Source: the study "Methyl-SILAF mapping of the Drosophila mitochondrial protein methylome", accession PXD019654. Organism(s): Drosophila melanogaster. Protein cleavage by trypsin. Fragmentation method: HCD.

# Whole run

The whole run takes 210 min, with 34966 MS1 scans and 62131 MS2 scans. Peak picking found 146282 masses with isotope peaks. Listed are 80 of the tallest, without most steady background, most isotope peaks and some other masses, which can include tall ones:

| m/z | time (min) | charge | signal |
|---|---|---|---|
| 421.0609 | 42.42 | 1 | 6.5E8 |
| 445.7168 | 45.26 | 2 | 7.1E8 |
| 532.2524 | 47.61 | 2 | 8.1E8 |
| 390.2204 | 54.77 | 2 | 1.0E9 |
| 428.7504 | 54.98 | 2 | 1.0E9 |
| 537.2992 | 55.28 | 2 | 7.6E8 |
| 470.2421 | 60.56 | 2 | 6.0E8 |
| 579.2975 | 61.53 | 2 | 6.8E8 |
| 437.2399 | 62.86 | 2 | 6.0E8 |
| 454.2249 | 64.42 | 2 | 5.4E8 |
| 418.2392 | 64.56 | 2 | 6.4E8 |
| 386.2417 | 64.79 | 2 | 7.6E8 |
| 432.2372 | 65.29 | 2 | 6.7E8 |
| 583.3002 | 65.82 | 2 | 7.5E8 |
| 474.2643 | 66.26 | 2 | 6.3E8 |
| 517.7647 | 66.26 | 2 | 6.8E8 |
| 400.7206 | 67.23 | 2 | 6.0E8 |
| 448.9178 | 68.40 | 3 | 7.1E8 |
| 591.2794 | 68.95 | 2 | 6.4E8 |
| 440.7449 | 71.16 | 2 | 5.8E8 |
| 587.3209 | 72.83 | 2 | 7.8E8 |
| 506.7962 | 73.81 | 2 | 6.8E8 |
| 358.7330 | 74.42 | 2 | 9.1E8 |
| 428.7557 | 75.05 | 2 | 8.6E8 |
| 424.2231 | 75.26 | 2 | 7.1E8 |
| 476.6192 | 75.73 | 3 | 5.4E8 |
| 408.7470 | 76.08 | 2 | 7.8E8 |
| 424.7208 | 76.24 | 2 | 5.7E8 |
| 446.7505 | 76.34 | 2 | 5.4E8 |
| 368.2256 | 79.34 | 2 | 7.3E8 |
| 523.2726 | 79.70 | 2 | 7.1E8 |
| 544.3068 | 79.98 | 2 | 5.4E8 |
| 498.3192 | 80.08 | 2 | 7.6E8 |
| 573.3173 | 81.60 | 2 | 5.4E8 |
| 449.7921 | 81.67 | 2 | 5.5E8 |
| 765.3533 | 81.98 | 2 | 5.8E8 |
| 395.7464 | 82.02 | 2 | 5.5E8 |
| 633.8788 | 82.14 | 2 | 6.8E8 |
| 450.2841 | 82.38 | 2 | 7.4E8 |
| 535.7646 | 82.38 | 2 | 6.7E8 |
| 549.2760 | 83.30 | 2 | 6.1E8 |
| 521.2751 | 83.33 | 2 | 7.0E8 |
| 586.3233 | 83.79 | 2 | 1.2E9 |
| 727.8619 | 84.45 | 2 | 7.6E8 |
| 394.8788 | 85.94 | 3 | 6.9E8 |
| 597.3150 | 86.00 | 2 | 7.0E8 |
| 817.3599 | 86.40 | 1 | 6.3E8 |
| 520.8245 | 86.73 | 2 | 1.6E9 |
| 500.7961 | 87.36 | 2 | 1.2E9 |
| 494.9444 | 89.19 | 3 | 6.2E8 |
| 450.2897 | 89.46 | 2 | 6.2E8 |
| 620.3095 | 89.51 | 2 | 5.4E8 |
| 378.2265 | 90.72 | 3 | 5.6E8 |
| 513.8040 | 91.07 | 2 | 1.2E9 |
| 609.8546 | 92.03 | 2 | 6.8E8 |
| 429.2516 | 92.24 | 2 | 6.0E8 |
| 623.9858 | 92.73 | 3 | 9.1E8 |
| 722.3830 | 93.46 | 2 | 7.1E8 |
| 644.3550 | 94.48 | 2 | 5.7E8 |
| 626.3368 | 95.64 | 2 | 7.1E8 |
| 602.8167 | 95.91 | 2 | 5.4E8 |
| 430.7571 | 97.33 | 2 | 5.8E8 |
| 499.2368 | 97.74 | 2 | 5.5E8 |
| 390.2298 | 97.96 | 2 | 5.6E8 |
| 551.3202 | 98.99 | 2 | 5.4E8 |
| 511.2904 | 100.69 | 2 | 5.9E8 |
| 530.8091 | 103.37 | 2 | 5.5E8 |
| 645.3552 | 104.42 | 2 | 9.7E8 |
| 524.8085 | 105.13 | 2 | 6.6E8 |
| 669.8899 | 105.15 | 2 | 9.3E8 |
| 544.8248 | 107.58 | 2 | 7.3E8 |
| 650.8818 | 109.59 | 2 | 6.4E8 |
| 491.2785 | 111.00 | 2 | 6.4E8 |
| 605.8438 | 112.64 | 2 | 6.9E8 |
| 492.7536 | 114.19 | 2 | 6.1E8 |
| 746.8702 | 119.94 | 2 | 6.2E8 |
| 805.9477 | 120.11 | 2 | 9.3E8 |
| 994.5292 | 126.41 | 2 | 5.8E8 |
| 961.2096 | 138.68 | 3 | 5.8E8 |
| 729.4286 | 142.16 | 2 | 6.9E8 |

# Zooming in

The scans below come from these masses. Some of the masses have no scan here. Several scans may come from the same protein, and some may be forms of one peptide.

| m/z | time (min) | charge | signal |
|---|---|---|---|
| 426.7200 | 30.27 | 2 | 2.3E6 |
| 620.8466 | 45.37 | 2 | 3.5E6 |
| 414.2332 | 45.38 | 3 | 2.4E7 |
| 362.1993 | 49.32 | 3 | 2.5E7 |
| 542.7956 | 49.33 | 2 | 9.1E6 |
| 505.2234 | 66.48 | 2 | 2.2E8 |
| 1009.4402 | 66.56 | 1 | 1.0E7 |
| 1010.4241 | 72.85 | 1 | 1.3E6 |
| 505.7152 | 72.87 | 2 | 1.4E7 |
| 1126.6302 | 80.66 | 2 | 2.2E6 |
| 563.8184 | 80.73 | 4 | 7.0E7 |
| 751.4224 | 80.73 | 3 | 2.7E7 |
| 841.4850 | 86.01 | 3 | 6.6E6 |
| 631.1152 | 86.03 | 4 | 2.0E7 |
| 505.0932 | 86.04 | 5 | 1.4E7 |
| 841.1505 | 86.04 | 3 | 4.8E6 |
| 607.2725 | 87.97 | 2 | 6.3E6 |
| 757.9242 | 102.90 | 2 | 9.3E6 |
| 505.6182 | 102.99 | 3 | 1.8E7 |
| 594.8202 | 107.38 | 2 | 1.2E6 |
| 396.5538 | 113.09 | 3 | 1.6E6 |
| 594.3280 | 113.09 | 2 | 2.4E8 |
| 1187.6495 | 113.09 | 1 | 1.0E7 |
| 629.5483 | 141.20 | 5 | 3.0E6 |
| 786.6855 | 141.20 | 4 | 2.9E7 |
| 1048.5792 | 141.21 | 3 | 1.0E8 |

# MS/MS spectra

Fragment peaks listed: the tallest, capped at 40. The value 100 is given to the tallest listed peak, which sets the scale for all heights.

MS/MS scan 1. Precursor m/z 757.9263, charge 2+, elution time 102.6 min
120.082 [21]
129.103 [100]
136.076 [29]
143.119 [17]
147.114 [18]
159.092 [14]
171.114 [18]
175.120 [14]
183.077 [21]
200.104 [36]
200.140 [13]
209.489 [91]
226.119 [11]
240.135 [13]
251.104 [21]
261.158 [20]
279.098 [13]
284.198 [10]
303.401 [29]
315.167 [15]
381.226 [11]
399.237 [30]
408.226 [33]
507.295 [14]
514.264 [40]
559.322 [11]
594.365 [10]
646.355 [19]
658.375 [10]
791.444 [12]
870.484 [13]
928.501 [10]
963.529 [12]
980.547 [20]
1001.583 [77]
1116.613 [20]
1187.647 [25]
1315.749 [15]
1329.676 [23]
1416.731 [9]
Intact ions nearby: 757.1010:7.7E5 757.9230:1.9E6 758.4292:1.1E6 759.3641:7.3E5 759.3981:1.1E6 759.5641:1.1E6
Putative peptide: AQKADPLGNLVFNK (confidence 0.99)
Marked peaks: 147.114 y1, 261.158 y2, 408.226 y3, 507.295 y4, 791.444 y7, 1001.583 y9, 1116.613 y10, 1187.647 y11, 1315.749 y12, 658.375 y12(2+), 200.104 b2, 399.237 b4, 514.264 b5, 129.103 y1-H2O, 183.077 b2-NH3, 381.226 b4-H2O, 143.119 int(LG-CO), 171.114 int(LG), 200.140 int(KA), 315.167 int(KAD), 594.365 int(PLGNLV), 120.082 imm F

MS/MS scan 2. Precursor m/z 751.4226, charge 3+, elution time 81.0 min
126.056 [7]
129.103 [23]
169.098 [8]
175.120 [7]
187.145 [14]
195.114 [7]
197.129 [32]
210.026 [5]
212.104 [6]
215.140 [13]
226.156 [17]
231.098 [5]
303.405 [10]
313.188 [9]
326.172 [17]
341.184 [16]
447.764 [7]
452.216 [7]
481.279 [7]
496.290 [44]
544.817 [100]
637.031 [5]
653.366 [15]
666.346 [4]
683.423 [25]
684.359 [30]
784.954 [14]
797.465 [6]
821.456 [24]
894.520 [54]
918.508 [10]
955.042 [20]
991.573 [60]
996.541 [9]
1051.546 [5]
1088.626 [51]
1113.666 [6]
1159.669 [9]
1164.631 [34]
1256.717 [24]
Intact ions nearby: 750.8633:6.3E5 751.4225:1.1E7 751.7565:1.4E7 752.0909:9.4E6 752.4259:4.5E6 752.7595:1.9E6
Putative peptide: ITEPKDPSKPAPPPNPAQVLR (confidence 0.99)
Marked peaks: 175.120 y1, 683.423 y6, 797.465 y7, 894.520 y8, 447.764 y8(2+), 991.573 y9, 496.290 y9(2+), 1088.626 y10, 544.817 y10(2+), 1159.669 y11, 1256.717 y12, 784.954 y15(2+), 955.042 y18(2+), 637.031 y18(3+), 215.140 b2, 684.359 b6, 996.541 b9, 1164.631 b11, 197.129 b2-H2O, 326.172 b3-H2O, 666.346 b6-H2O, 187.145 a2, 169.098 int(PA), 195.114 int(PP), 212.104 int(PN), 226.156 int(PK), 231.098 int(TE), 313.188 int(PSK), 341.184 int(PKD), 481.279 int(PSKPA), 653.366 int(PKDPSK)

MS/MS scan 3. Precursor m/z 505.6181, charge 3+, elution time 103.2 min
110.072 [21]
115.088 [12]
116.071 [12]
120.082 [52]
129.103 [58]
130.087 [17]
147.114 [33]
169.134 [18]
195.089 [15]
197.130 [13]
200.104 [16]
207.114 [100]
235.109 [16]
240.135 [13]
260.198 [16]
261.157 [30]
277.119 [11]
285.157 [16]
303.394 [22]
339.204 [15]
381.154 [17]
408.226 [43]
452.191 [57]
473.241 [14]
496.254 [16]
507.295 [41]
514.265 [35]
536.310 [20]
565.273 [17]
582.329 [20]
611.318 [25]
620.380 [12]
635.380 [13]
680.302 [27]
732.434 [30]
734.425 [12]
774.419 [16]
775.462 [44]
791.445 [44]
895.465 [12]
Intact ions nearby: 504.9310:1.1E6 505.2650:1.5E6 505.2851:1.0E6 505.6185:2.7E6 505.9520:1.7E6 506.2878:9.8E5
Same neutral mass as scan 1, at another charge. The peaks in common include scan 1's b2, b5, y1, y2, y3, y4 and y7.
Putative peptide: AQKADPLGNLVFNK (confidence 0.99)
Marked peaks: 147.114 y1, 261.157 y2, 408.226 y3, 507.295 y4, 620.380 y5, 734.425 y6, 791.445 y7, 200.104 b2, 514.265 b5, 611.318 b6, 895.465 b9, 129.103 y1-H2O, 130.087 y1-NH3, 774.419 y7-NH3, 496.254 b5-H2O, 285.157 int(LGN), 120.082 imm F

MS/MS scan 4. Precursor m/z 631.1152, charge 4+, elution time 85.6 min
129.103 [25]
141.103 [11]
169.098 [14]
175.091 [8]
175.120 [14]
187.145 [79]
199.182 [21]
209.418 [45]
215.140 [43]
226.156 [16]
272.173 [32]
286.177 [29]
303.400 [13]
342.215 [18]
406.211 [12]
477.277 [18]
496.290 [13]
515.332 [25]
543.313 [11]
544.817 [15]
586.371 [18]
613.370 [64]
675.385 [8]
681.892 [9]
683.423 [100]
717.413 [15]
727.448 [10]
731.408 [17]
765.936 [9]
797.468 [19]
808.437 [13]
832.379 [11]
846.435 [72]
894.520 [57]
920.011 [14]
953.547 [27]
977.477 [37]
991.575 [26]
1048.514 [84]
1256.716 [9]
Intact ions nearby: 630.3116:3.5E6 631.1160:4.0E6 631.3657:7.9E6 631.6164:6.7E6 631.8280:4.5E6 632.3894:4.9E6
Against scan 2, the neutral mass is about 269.19 Da heavier. The peaks in common include scan 2's y1, y6, y7, y8, y9, y9(2+), y10(2+) and y12. Shifted by that mass: scan 2's b6 to 953.547 (b8 here).
Putative peptide: LRITEPKDPSKPAPPPNPAQVLR (confidence 0.99)
Marked peaks: 175.120 y1, 515.332 y4, 586.371 y5, 683.423 y6, 342.215 y6(2+), 797.468 y7, 894.520 y8, 991.575 y9, 496.290 y9(2+), 544.817 y10(2+), 1256.716 y12, 613.370 b5, 953.547 b8, 477.277 b8(2+), 681.892 b12(2+), 717.413 b13(2+), 765.936 b14(2+), 543.313 b15(3+), 920.011 b17(2+), 141.103 int(PA-CO), 169.098 int(PA), 187.145 int(IT-CO), 215.140 int(IT), 226.156 int(PK), 406.211 int(PPPN)

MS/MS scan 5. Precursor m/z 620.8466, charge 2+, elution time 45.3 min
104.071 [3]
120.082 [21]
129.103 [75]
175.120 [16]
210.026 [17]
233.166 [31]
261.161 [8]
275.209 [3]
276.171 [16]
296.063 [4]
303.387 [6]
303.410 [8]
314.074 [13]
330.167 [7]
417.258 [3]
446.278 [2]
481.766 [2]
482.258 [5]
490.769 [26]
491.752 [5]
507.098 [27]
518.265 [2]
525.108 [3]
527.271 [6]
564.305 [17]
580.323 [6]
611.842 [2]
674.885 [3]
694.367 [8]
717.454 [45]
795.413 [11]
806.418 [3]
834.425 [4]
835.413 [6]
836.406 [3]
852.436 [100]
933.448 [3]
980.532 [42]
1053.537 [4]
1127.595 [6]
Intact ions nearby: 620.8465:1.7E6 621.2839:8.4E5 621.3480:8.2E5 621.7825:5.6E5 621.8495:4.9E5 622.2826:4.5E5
Putative peptide: IFKGTNYNKR (confidence 0.99)
Marked peaks: 175.120 y1, 417.258 y3, 580.323 y4, 694.367 y5, 795.413 y6, 852.436 y7, 980.532 y8, 490.769 y8(2+), 1127.595 y9, 564.305 y9(2+), 261.161 b2, 446.278 b4, 834.425 y7-H2O, 835.413 y7-NH3, 481.766 y8-H2O(2+), 482.258 y8-NH3(2+), 806.418 b7-H2O, 233.166 a2, 611.842 prec-H2O(2+), 276.171 int(FK), 120.082 imm F

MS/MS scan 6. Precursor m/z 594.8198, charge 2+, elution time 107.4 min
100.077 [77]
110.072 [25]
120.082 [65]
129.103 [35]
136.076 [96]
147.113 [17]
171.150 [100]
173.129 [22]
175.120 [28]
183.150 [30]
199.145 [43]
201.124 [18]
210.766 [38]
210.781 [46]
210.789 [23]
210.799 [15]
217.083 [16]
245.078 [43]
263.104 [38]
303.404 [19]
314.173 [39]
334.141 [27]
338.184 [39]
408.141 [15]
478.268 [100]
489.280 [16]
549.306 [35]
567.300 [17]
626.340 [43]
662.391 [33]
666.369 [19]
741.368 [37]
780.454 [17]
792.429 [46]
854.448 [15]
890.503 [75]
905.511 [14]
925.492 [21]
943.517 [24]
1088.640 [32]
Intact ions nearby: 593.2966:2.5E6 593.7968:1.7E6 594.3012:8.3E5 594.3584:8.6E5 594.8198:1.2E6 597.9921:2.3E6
Putative peptide: ADPLGNLVFN(deam)K (confidence 0.45); else ADPLGN(deam)LVFNK (confidence 0.30)
The site of the modification is ambiguous.
Marked peaks (best match): 147.113 y1, 792.429 y7, 905.511 y8, 129.103 y1-H2O, 120.082 imm F

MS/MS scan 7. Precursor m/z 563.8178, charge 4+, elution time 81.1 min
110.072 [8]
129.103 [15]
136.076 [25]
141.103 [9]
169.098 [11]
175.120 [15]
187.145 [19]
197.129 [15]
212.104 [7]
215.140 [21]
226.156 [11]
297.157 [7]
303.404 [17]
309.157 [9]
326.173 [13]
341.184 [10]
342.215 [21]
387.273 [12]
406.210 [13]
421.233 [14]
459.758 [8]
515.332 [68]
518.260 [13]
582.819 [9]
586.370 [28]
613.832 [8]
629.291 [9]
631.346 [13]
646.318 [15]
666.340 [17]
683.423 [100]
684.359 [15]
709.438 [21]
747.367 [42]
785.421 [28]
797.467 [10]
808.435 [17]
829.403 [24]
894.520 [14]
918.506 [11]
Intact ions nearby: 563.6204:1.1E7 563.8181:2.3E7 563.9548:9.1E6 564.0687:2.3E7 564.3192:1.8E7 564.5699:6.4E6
Same neutral mass as scan 2, at another charge and at about the same time. The peaks in common include scan 2's b2, b6, y1, y6, y7 and y8.
Putative peptide: ITEPKDPSKPAPPPNPAQVLR (confidence 0.99)
Marked peaks: 175.120 y1, 387.273 y3, 515.332 y4, 586.370 y5, 683.423 y6, 342.215 y6(2+), 797.467 y7, 894.520 y8, 215.140 b2, 684.359 b6, 582.819 b11(2+), 631.346 b12(2+), 421.233 b12(3+), 785.421 b15(2+), 197.129 b2-H2O, 326.173 b3-H2O, 187.145 a2, 141.103 int(PA-CO), 169.098 int(PA), 212.104 int(PN), 226.156 int(PK), 297.157 int(PAQ), 309.157 int(PPN), 341.184 int(PKD), 406.210 int(PPPN)

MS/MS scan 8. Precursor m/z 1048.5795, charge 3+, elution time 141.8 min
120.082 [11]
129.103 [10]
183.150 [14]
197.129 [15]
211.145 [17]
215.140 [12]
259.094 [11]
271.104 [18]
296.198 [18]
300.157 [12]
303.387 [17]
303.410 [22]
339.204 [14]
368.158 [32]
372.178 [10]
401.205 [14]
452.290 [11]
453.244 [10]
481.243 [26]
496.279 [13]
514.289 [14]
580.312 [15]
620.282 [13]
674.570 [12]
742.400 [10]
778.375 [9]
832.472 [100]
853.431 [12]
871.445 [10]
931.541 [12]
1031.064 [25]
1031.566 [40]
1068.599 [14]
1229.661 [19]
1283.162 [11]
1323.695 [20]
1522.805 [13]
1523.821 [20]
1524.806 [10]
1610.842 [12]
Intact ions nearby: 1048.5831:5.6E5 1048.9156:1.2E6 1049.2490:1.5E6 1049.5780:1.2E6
Putative peptide: ITVAEVEEIVPIGALSPDEIHVPGIYINR (confidence 0.90)
Marked peaks: 832.472 y7, 931.541 y8, 1068.599 y9, 1522.805 y13, 1031.064 y19(2+), 215.140 b2, 514.289 b5, 742.400 b7, 871.445 b8, 197.129 b2-H2O, 296.198 b3-H2O, 496.279 b5-H2O, 853.431 b8-H2O, 300.157 int(VAE), 339.204 int(PIGA), 372.178 int(EEI), 401.205 int(TVAE), 452.290 int(PIGAL), 1031.566 y19(2+)+i, 1523.821 y13+i

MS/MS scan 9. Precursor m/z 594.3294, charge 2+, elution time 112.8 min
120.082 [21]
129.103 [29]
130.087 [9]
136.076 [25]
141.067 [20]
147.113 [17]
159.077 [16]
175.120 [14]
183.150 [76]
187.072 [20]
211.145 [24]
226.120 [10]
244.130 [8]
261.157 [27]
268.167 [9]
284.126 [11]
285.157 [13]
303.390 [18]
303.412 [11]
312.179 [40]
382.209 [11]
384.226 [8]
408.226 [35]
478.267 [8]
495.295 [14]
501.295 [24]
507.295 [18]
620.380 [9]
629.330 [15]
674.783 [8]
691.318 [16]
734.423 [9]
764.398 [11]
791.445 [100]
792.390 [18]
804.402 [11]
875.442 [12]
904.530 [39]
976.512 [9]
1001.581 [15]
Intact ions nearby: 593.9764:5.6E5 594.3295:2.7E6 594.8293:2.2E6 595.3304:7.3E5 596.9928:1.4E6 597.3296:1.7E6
Compared with scan 3, this peptide measures about 327.19 Da lighter. The peaks in common include scan 3's y1, y2, y3, y4, y5, y6 and y7. Moved by the same mass: scan 3's b5 to 187.072 (b2 here), b6 to 284.126 (b3 here).
Putative peptide: ADPLGNLVFNK (confidence 0.99)
Marked peaks: 147.113 y1, 261.157 y2, 408.226 y3, 507.295 y4, 620.380 y5, 734.423 y6, 791.445 y7, 904.530 y8, 1001.581 y9, 501.295 y9(2+), 187.072 b2, 284.126 b3, 129.103 y1-H2O, 130.087 y1-NH3, 244.130 y2-NH3, 159.077 a2, 183.150 int(PL-CO), 211.145 int(PL), 268.167 int(PLG), 285.157 int(LGN), 382.209 int(PLGN), 384.226 int(GNLV), 495.295 int(PLGNL), 120.082 imm F
Likely interfering peptide: IRPMMYIALTYDHR [z=3] - 175.120 y1, 312.179 y2, 629.330 b5, 691.318 y5, 792.390 b6, 804.402 y6, 875.442 y7, 976.512 b8

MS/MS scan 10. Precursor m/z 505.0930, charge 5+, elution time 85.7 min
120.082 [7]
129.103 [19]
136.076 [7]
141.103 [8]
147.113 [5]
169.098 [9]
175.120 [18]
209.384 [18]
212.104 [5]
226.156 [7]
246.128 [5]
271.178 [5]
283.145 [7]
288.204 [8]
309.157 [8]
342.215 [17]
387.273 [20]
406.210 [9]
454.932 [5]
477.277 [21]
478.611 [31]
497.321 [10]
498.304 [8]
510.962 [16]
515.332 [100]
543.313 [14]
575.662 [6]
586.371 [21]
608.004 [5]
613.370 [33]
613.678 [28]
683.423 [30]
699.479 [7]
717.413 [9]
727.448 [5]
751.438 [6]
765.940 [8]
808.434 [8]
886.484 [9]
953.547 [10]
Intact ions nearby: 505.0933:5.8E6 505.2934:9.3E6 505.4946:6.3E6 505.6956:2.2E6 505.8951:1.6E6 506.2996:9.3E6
Same neutral mass as scan 4, at another charge and at about the same time. The peaks in common include scan 4's b13(2+), b14(2+), b15(3+), y1, y4, y5, y6 and y6(2+).
Putative peptide: LRITEPKDPSKPAPPPNPAQVLR (confidence 0.99)
Marked peaks: 175.120 y1, 288.204 y2, 387.273 y3, 515.332 y4, 586.371 y5, 683.423 y6, 342.215 y6(2+), 613.370 b5, 953.547 b8, 477.277 b8(2+), 454.932 b12(3+), 717.413 b13(2+), 478.611 b13(3+), 765.940 b14(2+), 510.962 b14(3+), 543.313 b15(3+), 575.662 b16(3+), 613.678 b17(3+), 271.178 y2-NH3, 497.321 y4-H2O, 498.304 y4-NH3, 141.103 int(PA-CO), 169.098 int(PA), 212.104 int(PN), 226.156 int(PK), 309.157 int(PPN), 406.210 int(PPPN)

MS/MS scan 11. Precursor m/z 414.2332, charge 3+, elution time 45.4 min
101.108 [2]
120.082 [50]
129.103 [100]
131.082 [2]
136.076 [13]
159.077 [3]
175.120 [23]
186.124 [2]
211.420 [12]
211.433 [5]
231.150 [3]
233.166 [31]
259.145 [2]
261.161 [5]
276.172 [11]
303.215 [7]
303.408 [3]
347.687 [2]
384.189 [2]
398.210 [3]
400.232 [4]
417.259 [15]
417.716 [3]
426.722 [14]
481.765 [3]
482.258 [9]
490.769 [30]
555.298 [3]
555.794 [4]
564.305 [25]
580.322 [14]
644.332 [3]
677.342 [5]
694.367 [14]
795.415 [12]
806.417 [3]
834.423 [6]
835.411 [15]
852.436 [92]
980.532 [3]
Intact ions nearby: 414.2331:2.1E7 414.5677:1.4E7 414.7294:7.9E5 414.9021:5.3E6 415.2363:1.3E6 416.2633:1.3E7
The same neutral mass as scan 5, in a different charge state and at about the same time. Recurring here: that scan's y3, y4, y5, y6, y7, y8, y8(2+) and y9(2+).
Putative peptide: IFKGTNYNKR (confidence 0.99)
Marked peaks: 175.120 y1, 303.215 y2, 417.259 y3, 580.322 y4, 694.367 y5, 347.687 y5(2+), 795.415 y6, 398.210 y6(2+), 852.436 y7, 426.722 y7(2+), 980.532 y8, 490.769 y8(2+), 564.305 y9(2+), 261.161 b2, 400.232 y3-NH3, 677.342 y5-NH3, 834.423 y7-H2O, 835.411 y7-NH3, 417.716 y7-H2O(2+), 481.765 y8-H2O(2+), 482.258 y8-NH3(2+), 555.298 y9-H2O(2+), 555.794 y9-NH3(2+), 186.124 b3-H2O(2+), 806.417 b7-H2O, 233.166 a2, 131.082 int(GT-CO), 159.077 int(GT), 276.172 int(FK), 101.108 imm K, 120.082 imm F, 136.076 imm Y

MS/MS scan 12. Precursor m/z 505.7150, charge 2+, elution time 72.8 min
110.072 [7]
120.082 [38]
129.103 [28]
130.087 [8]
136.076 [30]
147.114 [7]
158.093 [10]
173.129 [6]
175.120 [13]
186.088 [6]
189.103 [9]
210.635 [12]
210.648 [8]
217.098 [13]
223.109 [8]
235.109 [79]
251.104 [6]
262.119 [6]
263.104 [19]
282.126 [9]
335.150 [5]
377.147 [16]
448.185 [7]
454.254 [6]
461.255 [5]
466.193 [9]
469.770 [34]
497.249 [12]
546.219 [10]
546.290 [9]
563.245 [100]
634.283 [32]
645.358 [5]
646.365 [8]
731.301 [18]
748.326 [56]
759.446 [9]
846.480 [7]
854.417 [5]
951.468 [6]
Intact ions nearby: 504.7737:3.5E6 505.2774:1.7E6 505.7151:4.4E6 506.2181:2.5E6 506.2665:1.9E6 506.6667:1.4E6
Putative peptide: N(deam)FNAPMC(cam)R (confidence 0.98)
Marked peaks: 175.120 y1, 335.150 y2, 466.193 y3, 563.245 y4, 282.126 y4(2+), 634.283 y5, 748.326 y6, 263.104 b2, 377.147 b3, 448.185 b4, 158.093 y1-NH3, 546.219 y4-NH3, 731.301 y6-NH3, 235.109 a2, 186.088 int(NA), 262.119 int(FN), 120.082 imm F

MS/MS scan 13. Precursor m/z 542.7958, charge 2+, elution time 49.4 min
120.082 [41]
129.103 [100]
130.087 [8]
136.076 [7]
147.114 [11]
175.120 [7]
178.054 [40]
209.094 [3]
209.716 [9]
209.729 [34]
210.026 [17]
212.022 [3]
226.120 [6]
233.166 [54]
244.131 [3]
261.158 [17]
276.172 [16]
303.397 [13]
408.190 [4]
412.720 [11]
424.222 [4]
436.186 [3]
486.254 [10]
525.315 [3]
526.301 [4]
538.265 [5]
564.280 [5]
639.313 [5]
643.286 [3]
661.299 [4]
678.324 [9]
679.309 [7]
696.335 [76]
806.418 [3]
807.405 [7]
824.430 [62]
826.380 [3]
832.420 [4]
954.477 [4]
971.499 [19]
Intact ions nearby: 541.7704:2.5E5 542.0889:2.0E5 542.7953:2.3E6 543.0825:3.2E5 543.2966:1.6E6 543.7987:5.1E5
Relative to scan 11, this peptide measures about 156.10 Da lighter. Recurring here: that scan's b2. Moved by the same mass: that scan's y2 to 147.114 (y1 here), y4 to 424.222 (y3 here), y5 to 538.265 (y4 here), y6 to 639.313 (y5 here), y7 to 696.335 (y6 here).
Putative peptide: IFKGTNYNK (confidence 0.99)
Marked peaks: 147.114 y1, 424.222 y3, 538.265 y4, 639.313 y5, 696.335 y6, 971.499 y8, 486.254 y8(2+), 261.158 b2, 824.430 b7, 412.720 b7(2+), 129.103 y1-H2O, 130.087 y1-NH3, 244.131 y2-NH3, 678.324 y6-H2O, 679.309 y6-NH3, 954.477 y8-NH3, 806.418 b7-H2O, 807.405 b7-NH3, 233.166 a2, 276.172 int(FK), 436.186 int(GTNY), 120.082 imm F, 136.076 imm Y

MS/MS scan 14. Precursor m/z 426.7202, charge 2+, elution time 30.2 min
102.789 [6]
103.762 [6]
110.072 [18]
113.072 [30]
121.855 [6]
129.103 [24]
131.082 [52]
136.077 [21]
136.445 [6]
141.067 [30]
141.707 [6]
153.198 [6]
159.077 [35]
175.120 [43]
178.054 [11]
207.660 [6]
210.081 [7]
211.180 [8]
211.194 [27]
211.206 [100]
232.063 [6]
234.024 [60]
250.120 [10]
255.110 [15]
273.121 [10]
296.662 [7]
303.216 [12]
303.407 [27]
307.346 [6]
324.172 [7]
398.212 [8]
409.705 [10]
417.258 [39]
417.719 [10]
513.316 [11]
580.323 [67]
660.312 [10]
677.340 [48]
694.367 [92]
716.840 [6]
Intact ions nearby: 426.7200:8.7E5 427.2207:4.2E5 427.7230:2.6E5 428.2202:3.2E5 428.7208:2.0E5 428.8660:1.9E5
Compared with scan 11, the neutral mass is about 388.25 Da lighter. Recurring here: scan 11's y1, y2, y3, y4, y5 and y6(2+).
Putative peptide: GTNYNKR (confidence 0.99)
Marked peaks: 175.120 y1, 303.216 y2, 417.258 y3, 580.323 y4, 694.367 y5, 398.212 y6(2+), 159.077 b2, 273.121 b3, 677.340 y5-NH3, 141.067 b2-H2O, 255.110 b3-H2O, 660.312 b6-H2O, 131.082 a2, 417.719 prec-H2O(2+), 136.077 imm Y

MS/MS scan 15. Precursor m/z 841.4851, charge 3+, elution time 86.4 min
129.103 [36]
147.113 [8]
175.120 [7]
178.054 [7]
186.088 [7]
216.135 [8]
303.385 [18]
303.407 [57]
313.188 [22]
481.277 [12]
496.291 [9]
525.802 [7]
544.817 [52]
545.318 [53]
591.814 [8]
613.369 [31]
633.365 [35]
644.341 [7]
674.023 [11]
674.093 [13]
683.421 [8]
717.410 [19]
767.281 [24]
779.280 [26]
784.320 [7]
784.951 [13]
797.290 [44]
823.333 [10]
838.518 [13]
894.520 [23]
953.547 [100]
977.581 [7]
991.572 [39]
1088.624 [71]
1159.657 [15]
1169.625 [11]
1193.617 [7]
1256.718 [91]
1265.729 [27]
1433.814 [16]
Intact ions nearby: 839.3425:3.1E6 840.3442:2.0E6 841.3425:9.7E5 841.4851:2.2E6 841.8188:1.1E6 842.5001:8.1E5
Putative peptide: LRITEPKDPSKPAPPPNPAQVLR selected as M+1 (confidence 0.99)
Marked peaks: 175.120 y1, 683.421 y6, 894.520 y8, 991.572 y9, 496.291 y9(2+), 1088.624 y10, 544.817 y10(2+), 1159.657 y11, 1256.718 y12, 784.951 y15(2+), 613.369 b5, 838.518 b7, 953.547 b8, 525.802 b9(2+), 1265.729 b11, 633.365 b11(2+), 1433.814 b13, 717.410 b13(2+), 216.135 int(SK), 313.188 int(PSK), 481.277 int(PSKPA), 545.318 y10(2+)+i

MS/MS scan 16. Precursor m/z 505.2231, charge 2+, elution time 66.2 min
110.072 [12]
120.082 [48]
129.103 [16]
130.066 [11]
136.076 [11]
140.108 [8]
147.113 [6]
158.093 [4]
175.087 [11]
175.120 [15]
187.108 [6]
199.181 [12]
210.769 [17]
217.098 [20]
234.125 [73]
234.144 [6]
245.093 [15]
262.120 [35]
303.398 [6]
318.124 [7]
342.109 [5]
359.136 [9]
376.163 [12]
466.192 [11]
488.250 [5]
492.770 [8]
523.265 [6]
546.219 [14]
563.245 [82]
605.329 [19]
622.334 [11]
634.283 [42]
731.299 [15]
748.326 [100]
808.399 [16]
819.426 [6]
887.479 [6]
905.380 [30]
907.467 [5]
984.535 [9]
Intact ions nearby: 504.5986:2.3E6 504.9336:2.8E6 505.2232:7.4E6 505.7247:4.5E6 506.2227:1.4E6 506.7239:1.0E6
Relative to scan 12, the neutral mass is about 0.98 Da lighter. Recurring here: that scan's y1, y3, y4, y5 and y6. Shifted by that mass: that scan's b2 to 262.120, b3 to 376.163.
Putative peptide: NFNAPMC(cam)R (confidence 0.99)
Marked peaks: 175.120 y1, 466.192 y3, 563.245 y4, 634.283 y5, 748.326 y6, 262.120 b2, 376.163 b3, 158.093 y1-NH3, 318.124 y2-NH3, 546.219 y4-NH3, 731.299 y6-NH3, 245.093 b2-NH3, 359.136 b3-NH3, 234.125 a2, 120.082 imm F
Likely interfering peptide: LGHTNVADVVGTNSK [z=3] - 147.113 y1, 234.144 y2, 523.265 b5, 605.329 y6, 622.334 b6, 808.399 b8, 819.426 y8, 907.467 b9

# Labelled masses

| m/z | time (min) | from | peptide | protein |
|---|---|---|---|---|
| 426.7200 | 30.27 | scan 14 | GTNYNKR | Scot |
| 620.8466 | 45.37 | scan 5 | IFKGTNYNKR | Scot |
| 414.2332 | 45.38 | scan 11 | IFKGTNYNKR | Scot |
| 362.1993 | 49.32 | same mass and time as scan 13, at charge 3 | IFKGTNYNK | Scot |
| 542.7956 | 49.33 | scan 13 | IFKGTNYNK | Scot |
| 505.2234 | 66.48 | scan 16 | NFNAPMC(cam)R | Scot |
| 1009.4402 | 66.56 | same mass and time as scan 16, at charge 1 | NFNAPMC(cam)R | Scot |
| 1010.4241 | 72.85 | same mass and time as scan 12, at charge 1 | N(deam)FNAPMC(cam)R | Scot |
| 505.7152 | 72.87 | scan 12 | N(deam)FNAPMC(cam)R | Scot |
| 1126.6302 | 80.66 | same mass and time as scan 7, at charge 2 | ITEPKDPSKPAPPPNPAQVLR | Scot |
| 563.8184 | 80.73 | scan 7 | ITEPKDPSKPAPPPNPAQVLR | Scot |
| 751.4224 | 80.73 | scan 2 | ITEPKDPSKPAPPPNPAQVLR | Scot |
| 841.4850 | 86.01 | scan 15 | LRITEPKDPSKPAPPPNPAQVLR selected as M+1 | Scot |
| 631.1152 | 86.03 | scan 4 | LRITEPKDPSKPAPPPNPAQVLR | Scot |
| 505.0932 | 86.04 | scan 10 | LRITEPKDPSKPAPPPNPAQVLR | Scot |
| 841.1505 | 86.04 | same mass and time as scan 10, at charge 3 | LRITEPKDPSKPAPPPNPAQVLR | Scot |
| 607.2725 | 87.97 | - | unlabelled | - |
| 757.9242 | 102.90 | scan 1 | AQKADPLGNLVFNK | Scot |
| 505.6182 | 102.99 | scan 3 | AQKADPLGNLVFNK | Scot |
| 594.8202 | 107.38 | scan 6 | ADPLGNLVFN(deam)K (only a guess) | Scot, if the peptide is right |
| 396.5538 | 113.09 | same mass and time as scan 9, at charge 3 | ADPLGNLVFNK | Scot |
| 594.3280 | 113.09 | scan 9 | ADPLGNLVFNK | Scot |
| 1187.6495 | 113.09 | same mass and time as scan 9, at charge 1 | ADPLGNLVFNK | Scot |
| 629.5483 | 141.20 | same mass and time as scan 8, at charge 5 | ITVAEVEEIVPIGALSPDEIHVPGIYINR | Scot |
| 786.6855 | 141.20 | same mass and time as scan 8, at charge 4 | ITVAEVEEIVPIGALSPDEIHVPGIYINR | Scot |
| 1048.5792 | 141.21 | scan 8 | ITVAEVEEIVPIGALSPDEIHVPGIYINR | Scot |

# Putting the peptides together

- Scans 1, 2, 3, 4, 5, 7, 8, 9, 10, 11, 12, 13, 14, 15 and 16: 9 peptides of Succinyl-CoA:3-ketoacid-coenzyme A transferase, mitochondrial (Scot, Q9W058). These scans cover residues 206-219, 223-230, 234-272 and 276-298 of its 516 residues. Scan 6 may belong here too.